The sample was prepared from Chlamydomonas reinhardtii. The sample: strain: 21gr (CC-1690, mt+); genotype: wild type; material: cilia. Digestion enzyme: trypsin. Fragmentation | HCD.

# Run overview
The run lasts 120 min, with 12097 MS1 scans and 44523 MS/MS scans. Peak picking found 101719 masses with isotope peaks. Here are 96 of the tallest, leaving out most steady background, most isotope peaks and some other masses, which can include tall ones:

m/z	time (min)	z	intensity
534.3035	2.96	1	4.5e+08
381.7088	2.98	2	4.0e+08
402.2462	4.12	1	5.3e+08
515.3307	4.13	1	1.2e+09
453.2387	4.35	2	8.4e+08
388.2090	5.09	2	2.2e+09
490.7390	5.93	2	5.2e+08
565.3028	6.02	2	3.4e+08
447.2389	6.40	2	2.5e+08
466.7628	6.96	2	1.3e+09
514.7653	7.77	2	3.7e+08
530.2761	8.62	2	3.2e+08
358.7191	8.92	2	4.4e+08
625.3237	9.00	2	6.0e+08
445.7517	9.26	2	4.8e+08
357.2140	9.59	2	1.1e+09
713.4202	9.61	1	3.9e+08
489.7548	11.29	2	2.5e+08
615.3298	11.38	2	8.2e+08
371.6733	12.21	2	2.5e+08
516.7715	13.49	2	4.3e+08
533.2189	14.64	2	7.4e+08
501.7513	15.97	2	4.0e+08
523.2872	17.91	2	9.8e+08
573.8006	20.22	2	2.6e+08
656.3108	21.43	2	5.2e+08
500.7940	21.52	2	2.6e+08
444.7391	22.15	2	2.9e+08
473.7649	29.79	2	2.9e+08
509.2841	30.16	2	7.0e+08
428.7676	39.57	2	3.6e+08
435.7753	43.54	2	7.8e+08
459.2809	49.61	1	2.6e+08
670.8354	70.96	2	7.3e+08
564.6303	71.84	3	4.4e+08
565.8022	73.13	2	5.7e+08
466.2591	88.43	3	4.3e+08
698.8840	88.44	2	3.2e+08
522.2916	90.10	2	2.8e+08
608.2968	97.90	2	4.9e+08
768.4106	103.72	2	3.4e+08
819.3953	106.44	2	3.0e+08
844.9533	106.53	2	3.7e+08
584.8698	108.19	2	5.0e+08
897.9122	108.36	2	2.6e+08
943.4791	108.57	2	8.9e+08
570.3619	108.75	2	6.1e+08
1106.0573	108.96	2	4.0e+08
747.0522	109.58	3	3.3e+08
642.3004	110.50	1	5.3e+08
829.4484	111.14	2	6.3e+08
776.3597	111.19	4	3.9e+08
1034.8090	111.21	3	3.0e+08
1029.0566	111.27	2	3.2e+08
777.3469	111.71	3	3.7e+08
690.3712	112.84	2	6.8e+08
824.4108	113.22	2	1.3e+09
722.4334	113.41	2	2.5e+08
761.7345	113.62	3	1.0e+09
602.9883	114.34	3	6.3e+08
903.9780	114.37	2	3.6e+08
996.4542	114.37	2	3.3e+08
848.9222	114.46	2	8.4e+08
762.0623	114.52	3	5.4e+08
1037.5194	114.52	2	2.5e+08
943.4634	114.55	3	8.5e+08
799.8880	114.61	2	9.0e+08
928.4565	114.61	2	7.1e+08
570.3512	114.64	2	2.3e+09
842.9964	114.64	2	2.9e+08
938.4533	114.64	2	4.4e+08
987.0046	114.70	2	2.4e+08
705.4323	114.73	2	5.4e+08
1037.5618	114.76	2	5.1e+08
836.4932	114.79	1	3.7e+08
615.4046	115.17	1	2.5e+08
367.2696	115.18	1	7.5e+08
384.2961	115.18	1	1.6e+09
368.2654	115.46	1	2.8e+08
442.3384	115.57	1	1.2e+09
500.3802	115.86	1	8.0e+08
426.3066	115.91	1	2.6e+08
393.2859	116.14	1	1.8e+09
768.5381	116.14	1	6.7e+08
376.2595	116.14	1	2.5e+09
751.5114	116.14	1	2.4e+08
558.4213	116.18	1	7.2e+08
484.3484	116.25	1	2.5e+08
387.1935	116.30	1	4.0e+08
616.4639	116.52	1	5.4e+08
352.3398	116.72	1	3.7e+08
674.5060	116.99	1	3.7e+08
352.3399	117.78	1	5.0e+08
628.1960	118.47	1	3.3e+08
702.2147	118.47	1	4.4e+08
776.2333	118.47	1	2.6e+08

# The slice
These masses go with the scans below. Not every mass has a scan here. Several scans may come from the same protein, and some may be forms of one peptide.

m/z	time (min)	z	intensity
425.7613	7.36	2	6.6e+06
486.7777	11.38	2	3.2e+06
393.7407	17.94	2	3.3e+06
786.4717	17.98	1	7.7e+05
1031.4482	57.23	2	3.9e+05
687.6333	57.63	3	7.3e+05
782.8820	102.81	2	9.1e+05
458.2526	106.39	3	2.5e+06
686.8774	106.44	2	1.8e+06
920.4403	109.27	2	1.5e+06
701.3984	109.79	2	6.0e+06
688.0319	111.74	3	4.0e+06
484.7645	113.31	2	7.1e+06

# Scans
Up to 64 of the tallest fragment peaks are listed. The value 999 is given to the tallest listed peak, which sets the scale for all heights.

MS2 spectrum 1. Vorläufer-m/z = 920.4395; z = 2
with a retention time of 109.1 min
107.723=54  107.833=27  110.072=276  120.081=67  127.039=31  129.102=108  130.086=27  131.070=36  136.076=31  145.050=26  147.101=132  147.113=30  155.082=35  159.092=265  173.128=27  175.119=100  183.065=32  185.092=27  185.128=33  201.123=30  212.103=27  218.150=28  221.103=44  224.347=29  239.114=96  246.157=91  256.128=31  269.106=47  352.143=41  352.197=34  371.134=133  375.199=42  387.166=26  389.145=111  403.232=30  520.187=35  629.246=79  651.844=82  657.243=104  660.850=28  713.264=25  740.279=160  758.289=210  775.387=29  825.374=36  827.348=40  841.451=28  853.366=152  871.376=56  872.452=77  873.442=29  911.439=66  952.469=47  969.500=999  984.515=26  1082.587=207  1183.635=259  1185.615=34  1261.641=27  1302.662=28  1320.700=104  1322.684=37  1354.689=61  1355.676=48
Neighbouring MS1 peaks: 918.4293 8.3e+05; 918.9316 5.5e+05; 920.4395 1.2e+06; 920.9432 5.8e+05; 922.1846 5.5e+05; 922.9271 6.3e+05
Proposed peptides: {"DSWMHTLPPTLGEEAR": 0.99}
Protein: Dynein axonemal heavy chain 7 (CHLRE_05g244250v5, A0A2K3DSC5)
Labelled peaks:
175.119  y1
246.157  y2
375.199  y3
775.387  y7
872.452  y8
969.500  y9
1082.587  y10
1183.635  y11
1320.700  y12
660.850  y12^2
389.145  b3
520.187  b4
657.243  b5
758.289  b6
871.376  b7
952.469  y9-NH3
1302.662  y12-H2O
651.844  y12-H2O^2
371.134  b3-H2O
740.279  b6-H2O
853.366  b7-H2O
629.246  a5
911.439  parent-H2O^2
221.103  internal-HT-H2O
239.114  internal-HT
269.106  internal-MH
352.197  internal-HTL
110.072  immonium H
159.092  immonium W

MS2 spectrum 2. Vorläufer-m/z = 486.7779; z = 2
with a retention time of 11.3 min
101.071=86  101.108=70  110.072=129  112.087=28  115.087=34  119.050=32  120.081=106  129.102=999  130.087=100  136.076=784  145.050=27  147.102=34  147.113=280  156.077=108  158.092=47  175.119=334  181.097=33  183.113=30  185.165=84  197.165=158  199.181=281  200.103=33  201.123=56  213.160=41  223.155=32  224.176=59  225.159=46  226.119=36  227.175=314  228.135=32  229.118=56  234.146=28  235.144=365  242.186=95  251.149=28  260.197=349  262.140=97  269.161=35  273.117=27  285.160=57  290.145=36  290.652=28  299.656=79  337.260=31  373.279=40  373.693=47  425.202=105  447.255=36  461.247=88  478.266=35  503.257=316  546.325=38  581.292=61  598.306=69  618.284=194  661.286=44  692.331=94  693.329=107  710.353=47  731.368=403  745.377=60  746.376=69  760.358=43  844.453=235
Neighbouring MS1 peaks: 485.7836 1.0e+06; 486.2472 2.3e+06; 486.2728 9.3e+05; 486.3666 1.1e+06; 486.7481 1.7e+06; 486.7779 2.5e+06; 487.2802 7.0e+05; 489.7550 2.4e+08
Proposed peptides: {"KLLDGGVDR": 0.99}
Protein: Dynein axonemal heavy chain 7 (CHLRE_05g244250v5, A0A2K3DSC5)
Labelled peaks:
175.119  y1
290.145  y2
503.257  y5
618.284  y6
731.368  y7
844.453  y8
242.186  b2
158.092  y1-NH3
273.117  y2-NH3
224.176  b2-H2O
225.159  b2-NH3
337.260  b3-H2O
101.108  a1
478.266  parent-NH3^2
112.087  immonium R-NH3

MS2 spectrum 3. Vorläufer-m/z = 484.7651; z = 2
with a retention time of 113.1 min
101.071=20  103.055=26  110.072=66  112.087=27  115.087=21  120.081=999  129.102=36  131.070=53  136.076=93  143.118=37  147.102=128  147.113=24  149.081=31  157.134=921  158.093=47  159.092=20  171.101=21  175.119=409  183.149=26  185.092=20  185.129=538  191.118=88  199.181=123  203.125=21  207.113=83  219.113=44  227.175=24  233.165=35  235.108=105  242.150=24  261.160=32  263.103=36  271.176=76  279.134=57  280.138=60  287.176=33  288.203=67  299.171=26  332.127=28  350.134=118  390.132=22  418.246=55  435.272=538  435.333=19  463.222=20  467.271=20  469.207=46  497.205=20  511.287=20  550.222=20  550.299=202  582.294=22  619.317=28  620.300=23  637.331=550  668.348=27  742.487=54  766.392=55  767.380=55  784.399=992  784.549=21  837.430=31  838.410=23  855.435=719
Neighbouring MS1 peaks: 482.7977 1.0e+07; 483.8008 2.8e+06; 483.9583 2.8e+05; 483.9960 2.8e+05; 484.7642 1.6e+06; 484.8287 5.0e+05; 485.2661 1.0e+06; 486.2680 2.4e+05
Proposed peptides: {"IAFSDFLR": 0.99}
Protein: Dynein axonemal heavy chain 7 (CHLRE_05g244250v5, A0A2K3DSC5)
Labelled peaks:
175.119  y1
288.203  y2
435.272  y3
550.299  y4
637.331  y5
784.399  y6
855.435  y7
185.129  b2
158.093  y1-NH3
271.176  y2-NH3
418.246  y3-NH3
619.317  y5-H2O
620.300  y5-NH3
766.392  y6-H2O
767.380  y6-NH3
837.430  y7-H2O
838.410  y7-NH3
157.134  a2
191.118  internal-AF-CO
207.113  internal-FS-CO
219.113  internal-AF
233.165  internal-FL-CO
235.108  internal-FS
261.160  internal-FL
263.103  internal-DF
332.127  internal-FSD-H2O
350.134  internal-FSD
463.222  internal-SDFL
497.205  internal-FSDF
112.087  immonium R-NH3
120.081  immonium F

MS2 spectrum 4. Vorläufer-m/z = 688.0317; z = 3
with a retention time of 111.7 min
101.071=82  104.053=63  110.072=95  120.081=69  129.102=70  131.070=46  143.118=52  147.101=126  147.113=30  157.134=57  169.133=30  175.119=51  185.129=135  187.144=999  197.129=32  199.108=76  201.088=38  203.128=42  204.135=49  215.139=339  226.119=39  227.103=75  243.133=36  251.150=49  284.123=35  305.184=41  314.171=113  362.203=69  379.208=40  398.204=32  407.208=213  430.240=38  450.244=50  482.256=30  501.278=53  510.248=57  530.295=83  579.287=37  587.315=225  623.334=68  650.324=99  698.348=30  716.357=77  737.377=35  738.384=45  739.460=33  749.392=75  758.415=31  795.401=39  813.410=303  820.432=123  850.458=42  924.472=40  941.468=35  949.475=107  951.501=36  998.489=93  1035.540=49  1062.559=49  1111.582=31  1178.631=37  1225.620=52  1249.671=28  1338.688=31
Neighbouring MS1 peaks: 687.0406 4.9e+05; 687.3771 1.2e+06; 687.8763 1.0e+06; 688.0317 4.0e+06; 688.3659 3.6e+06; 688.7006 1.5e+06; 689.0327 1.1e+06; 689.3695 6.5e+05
Proposed peptides: {"TLMGAIHLNLGGAPEGPAGTGK": 0.50, "TLMGALHLNLGGAPEGPAGTGK": 0.50}
The I/L forms fit the peaks equally well.
Protein: Dynein axonemal heavy chain 7 (CHLRE_05g244250v5, A0A2K3DSC5)
Labelled peaks (best match):
147.113  y1
204.135  y2
305.184  y3
362.203  y4
530.295  y6
716.357  y8
813.410  y9
407.208  y9^2
941.468  y11
998.489  y12
1111.582  y13
1225.620  y14
1338.688  y15
924.472  y20^2
215.139  b2
587.315  b6
951.501  b9
1178.631  b12
1249.671  b13
738.384  b15^2
129.102  y1-H2O
698.348  y8-H2O
795.401  y9-H2O
398.204  y9-H2O^2
197.129  b2-H2O
949.475  b21-H2O^2
187.144  a2
157.134  internal-AI-CO
185.129  internal-AI
199.108  internal-PE-CO
226.119  internal-GAP
227.103  internal-PE
251.150  internal-IH
284.123  internal-PEG
379.208  internal-GAIH
104.053  immonium M
110.072  immonium H

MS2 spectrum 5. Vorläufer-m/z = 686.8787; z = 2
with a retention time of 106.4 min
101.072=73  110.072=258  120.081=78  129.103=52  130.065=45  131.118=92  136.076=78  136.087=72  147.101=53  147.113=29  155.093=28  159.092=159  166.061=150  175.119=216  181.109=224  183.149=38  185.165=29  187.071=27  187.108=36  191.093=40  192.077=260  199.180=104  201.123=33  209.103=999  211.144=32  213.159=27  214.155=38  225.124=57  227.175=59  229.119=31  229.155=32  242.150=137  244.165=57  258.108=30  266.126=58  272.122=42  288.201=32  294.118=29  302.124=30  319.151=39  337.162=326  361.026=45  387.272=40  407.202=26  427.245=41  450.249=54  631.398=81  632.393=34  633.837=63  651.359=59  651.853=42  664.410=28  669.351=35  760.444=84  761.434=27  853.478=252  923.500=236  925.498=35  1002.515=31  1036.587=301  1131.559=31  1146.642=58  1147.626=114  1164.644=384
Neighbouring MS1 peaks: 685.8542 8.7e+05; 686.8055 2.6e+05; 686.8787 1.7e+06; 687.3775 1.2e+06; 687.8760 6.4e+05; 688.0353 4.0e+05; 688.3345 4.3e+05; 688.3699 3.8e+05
Proposed peptides: {"AHQLYEMILVR": 0.99}
Protein: Dynein axonemal heavy chain 7 (CHLRE_05g244250v5, A0A2K3DSC5)
Labelled peaks:
175.119  y1
387.272  y3
631.398  y5
760.444  y6
923.500  y7
1036.587  y8
1164.644  y9
651.359  y10^2
209.103  b2
337.162  b3
450.249  b4
1146.642  y9-H2O
1147.626  y9-NH3
191.093  b2-H2O
319.151  b3-H2O
181.109  a2
185.165  internal-LV-CO
199.180  internal-IL-CO
213.159  internal-LV
214.155  internal-QL-CO
227.175  internal-IL
242.150  internal-QL
266.126  internal-HQ
101.072  immonium Q
110.072  immonium H
136.076  immonium Y

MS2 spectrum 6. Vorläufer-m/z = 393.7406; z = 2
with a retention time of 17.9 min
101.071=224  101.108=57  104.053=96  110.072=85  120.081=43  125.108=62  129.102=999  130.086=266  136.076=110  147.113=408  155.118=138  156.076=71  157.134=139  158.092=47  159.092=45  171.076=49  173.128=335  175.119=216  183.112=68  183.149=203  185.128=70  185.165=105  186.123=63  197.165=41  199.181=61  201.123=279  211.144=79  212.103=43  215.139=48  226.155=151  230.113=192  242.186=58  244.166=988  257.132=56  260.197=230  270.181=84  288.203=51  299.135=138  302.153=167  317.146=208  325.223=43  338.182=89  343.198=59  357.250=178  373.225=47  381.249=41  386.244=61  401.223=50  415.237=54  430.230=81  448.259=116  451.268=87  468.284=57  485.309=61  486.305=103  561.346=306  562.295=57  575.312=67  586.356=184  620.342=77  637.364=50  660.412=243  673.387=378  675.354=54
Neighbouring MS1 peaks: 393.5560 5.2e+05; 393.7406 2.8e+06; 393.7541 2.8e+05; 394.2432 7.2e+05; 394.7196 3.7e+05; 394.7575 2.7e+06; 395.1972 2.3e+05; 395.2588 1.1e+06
Proposed peptides: {"LSTQLPK": 0.99}
Protein: Dynein axonemal heavy chain 7 (CHLRE_05g244250v5, A0A2K3DSC5)
Labelled peaks:
147.113  y1
244.166  y2
357.250  y3
485.309  y4
586.356  y5
673.387  y6
201.123  b2
430.230  b4
129.102  y1-H2O
130.086  y1-NH3
226.155  y2-H2O
468.284  y4-NH3
183.112  b2-H2O
173.128  a2
299.135  internal-STQ-H2O
317.146  internal-STQ
343.198  internal-TQL
101.071  immonium Q
101.108  immonium K

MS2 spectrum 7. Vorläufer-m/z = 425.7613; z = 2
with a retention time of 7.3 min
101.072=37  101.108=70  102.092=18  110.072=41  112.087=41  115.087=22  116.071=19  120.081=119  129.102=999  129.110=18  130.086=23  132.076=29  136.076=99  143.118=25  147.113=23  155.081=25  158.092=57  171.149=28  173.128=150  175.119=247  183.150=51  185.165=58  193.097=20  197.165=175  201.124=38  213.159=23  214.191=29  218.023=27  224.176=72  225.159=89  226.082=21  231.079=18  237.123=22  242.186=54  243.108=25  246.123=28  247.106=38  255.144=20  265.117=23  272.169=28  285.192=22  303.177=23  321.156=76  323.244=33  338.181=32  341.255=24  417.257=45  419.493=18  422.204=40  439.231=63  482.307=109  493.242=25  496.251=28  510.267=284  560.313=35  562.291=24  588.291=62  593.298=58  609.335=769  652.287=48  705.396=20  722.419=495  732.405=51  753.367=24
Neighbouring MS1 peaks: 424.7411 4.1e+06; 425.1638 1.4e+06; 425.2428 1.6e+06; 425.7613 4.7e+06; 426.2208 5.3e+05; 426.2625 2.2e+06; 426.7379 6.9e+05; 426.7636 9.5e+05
Proposed peptides: {"KLVATYR": 0.99}
Protein: Dynein axonemal heavy chain 7 (CHLRE_05g244250v5, A0A2K3DSC5)
Labelled peaks:
175.119  y1
338.181  y2
439.231  y3
510.267  y4
609.335  y5
722.419  y6
242.186  b2
341.255  b3
158.092  y1-NH3
321.156  y2-NH3
422.204  y3-NH3
493.242  y4-NH3
705.396  y6-NH3
224.176  b2-H2O
225.159  b2-NH3
323.244  b3-H2O
101.108  a1
214.191  a2
185.165  internal-LV-CO
213.159  internal-LV
237.123  internal-TY-CO
247.106  internal-TY-H2O
265.117  internal-TY
112.087  immonium R-NH3
136.076  immonium Y

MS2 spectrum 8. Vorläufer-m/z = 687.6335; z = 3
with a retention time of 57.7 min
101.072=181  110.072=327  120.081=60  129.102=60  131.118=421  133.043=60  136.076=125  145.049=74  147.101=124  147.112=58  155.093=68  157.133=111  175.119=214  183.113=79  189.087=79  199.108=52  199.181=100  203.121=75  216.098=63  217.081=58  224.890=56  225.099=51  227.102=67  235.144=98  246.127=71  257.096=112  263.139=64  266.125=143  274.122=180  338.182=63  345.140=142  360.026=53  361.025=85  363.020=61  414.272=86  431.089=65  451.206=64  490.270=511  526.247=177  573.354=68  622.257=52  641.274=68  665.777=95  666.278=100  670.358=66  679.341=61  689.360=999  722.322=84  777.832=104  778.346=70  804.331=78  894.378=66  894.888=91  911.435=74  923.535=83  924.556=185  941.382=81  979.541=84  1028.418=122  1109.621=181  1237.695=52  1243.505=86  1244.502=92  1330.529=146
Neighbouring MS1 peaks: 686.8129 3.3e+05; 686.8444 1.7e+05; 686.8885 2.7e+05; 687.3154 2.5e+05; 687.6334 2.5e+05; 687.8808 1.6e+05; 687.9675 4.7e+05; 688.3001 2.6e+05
Proposed peptides: {"LC[Carbamidomethyl]SEQLSSQSHYDYGMR": 0.99}
Protein: Dynein axonemal heavy chain 7 (CHLRE_05g244250v5, A0A2K3DSC5)
Labelled peaks:
175.119  y1
526.247  y4
641.274  y5
804.331  y6
941.382  y7
1028.418  y8
1243.505  y10
622.257  y10^2
1330.529  y11
665.777  y11^2
722.322  y12^2
894.378  y15^2
274.122  b2
777.832  y13-NH3^2
246.127  a2
345.140  internal-SEQ
101.072  immonium Q
110.072  immonium H
133.043  immonium C(cam)
136.076  immonium Y
666.278  y11^2 isotope
894.888  y15^2 isotope
1244.502  y10 isotope

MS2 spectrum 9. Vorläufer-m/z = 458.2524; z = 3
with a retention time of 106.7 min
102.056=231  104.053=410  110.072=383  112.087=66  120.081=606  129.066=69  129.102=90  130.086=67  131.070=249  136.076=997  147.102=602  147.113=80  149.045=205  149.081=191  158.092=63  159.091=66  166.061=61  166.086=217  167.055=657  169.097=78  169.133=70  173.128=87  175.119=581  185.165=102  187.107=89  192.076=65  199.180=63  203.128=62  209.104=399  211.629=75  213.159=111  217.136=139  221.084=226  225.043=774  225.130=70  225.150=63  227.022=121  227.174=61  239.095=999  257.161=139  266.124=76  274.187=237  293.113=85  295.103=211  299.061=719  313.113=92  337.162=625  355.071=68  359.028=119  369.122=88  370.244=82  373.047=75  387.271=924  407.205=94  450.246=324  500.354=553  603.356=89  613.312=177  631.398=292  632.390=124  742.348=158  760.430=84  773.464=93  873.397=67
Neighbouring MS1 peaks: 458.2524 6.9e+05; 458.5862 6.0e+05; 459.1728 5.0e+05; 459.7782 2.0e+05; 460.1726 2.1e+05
Same neutral mass as scan 5, in a different charge state and at about the same time. Recurring here: scan 5's b2, b3, b4, y1, y3, y5 and y6.
Proposed peptides: {"AHQLYEMILVR": 0.99}
Protein: Dynein axonemal heavy chain 7 (CHLRE_05g244250v5, A0A2K3DSC5)
Labelled peaks:
175.119  y1
274.187  y2
387.271  y3
500.354  y4
631.398  y5
760.430  y6
209.104  b2
337.162  b3
450.246  b4
613.312  b5
742.348  b6
873.397  b7
158.092  y1-NH3
257.161  y2-NH3
370.244  y3-NH3
185.165  internal-LV-CO
199.180  internal-IL-CO
213.159  internal-LV
227.174  internal-IL
266.124  internal-HQ
293.113  internal-YE
102.056  immonium E
104.053  immonium M
110.072  immonium H
112.087  immonium R-NH3
136.076  immonium Y

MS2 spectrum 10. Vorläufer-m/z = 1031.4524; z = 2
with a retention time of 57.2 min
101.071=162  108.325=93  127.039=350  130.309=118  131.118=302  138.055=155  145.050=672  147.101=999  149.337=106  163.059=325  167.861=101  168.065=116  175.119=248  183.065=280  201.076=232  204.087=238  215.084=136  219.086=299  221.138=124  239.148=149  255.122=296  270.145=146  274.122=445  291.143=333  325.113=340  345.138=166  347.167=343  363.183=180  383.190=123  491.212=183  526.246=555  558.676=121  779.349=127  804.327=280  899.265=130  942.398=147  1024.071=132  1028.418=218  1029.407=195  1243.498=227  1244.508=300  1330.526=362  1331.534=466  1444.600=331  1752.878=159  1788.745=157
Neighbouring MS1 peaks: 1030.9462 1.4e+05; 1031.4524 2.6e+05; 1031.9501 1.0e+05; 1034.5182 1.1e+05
Against scan 8, this peptide measures about 1.01 Da heavier. The peaks in common include that scan's b2, y1, y4, y6 and y8. Moved by the same mass: that scan's y10 to 1244.508, y11 to 1331.534.
Proposed peptides: {"LC[Carbamidomethyl]SEQLSSQ[Deamidated]SHYDYGMR": 0.50, "LC[Carbamidomethyl]SEQLSSQSHYDYGMR at M+1": 0.40}
The extra dalton could be deamidation or an isotope peak.
Protein: Dynein axonemal heavy chain 7 (CHLRE_05g244250v5, A0A2K3DSC5)
Labelled peaks (best match):
175.119  y1
363.183  y3
526.246  y4
804.327  y6
1028.418  y8
1244.508  y10
1331.534  y11
1444.600  y12
1788.745  y15
274.122  b2
345.138  internal-SEQ
101.071  immonium Q

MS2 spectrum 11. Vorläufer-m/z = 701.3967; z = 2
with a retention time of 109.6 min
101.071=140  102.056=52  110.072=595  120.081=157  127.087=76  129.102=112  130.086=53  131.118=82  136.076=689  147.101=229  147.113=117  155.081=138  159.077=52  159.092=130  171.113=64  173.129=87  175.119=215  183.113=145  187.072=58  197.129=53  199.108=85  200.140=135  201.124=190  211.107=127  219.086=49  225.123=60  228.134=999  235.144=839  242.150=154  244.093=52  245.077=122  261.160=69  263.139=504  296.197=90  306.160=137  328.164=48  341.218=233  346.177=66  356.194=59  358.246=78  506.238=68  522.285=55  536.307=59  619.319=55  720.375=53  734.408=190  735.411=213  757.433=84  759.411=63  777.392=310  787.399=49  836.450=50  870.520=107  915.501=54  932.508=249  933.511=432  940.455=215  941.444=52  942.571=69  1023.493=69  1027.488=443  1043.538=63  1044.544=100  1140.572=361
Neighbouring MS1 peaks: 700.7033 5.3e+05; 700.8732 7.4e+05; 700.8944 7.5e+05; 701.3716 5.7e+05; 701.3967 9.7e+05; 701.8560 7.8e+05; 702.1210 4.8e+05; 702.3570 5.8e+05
Proposed peptides: {"LNLQPTPTFLEK at M+1": 0.99}
Protein: Dynein axonemal heavy chain 7 (CHLRE_05g244250v5, A0A2K3DSC5)
Labelled peaks:
147.113  y1
536.307  y4
734.408  y6
932.508  y8
228.134  b2
341.218  b3
129.102  y1-H2O
130.086  y1-NH3
1043.538  y9-NH3
211.107  b2-NH3
200.140  a2
328.164  internal-PTF-H2O
346.177  internal-PTF
356.194  internal-NLQ
101.071  immonium Q
102.056  immonium E
120.081  immonium F
735.411  y6 isotope
933.511  y8 isotope
1044.544  y9-NH3 isotope

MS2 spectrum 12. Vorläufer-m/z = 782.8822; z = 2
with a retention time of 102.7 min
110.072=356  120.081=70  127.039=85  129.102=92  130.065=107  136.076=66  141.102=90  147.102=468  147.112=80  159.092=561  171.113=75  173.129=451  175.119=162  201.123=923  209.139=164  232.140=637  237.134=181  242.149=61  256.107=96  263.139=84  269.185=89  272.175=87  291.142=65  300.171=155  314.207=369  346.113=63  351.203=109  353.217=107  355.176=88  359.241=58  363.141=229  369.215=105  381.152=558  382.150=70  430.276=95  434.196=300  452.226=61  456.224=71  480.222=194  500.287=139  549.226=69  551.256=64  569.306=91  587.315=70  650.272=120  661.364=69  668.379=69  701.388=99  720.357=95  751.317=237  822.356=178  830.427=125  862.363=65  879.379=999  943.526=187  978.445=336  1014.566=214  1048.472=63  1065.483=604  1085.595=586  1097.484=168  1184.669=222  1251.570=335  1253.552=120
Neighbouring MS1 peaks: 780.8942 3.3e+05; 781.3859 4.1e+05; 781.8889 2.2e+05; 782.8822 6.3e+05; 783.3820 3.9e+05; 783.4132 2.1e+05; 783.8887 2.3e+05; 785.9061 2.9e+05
Proposed peptides: {"SLIWSVGATTDSDGR": 0.99}
Protein: Dynein axonemal heavy chain 7 (CHLRE_05g244250v5, A0A2K3DSC5)
Labelled peaks:
175.119  y1
232.140  y2
434.196  y4
549.226  y5
650.272  y6
751.317  y7
822.356  y8
879.379  y9
978.445  y10
1065.483  y11
1251.570  y12
201.123  b2
314.207  b3
500.287  b4
587.315  b5
862.363  y9-NH3
569.306  b5-H2O
668.379  b6-H2O
173.129  a2
272.175  internal-IW-CO
300.171  internal-IW
159.092  immonium W

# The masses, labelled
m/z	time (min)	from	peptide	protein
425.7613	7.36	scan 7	KLVATYR	Dynein axonemal heavy chain 7 (A0A2K3DSC5)
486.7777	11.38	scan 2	KLLDGGVDR	Dynein axonemal heavy chain 7 (A0A2K3DSC5)
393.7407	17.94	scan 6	LSTQLPK	Dynein axonemal heavy chain 7 (A0A2K3DSC5)
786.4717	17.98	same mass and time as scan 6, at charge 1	LSTQLPK	Dynein axonemal heavy chain 7 (A0A2K3DSC5)
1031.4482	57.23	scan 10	LC[Carbamidomethyl]SEQLSSQ[Deamidated]SHYDYGMR (uncertain)	Dynein axonemal heavy chain 7 (A0A2K3DSC5)
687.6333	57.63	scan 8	LC[Carbamidomethyl]SEQLSSQSHYDYGMR	Dynein axonemal heavy chain 7 (A0A2K3DSC5)
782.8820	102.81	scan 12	SLIWSVGATTDSDGR	Dynein axonemal heavy chain 7 (A0A2K3DSC5)
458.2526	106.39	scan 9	AHQLYEMILVR	Dynein axonemal heavy chain 7 (A0A2K3DSC5)
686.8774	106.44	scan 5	AHQLYEMILVR	Dynein axonemal heavy chain 7 (A0A2K3DSC5)
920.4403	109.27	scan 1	DSWMHTLPPTLGEEAR	Dynein axonemal heavy chain 7 (A0A2K3DSC5)
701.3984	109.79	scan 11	LNLQPTPTFLEK at M+1	Dynein axonemal heavy chain 7 (A0A2K3DSC5)
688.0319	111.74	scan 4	TLMGAIHLNLGGAPEGPAGTGK (I or L uncertain)	Dynein axonemal heavy chain 7 (A0A2K3DSC5)
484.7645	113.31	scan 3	IAFSDFLR	Dynein axonemal heavy chain 7 (A0A2K3DSC5)

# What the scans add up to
- Scans 1, 2, 3, 4, 5, 6, 7, 8, 9, 10, 11 and 12: 10 peptides of Dynein axonemal heavy chain 7 (CHLRE_05g244250v5, A0A2K3DSC5). These scans cover residues 1593-1614, 1760-1783, 1860-1882, 2044-2059, 2132-2163 and 2185-2191 of its 4309 residues.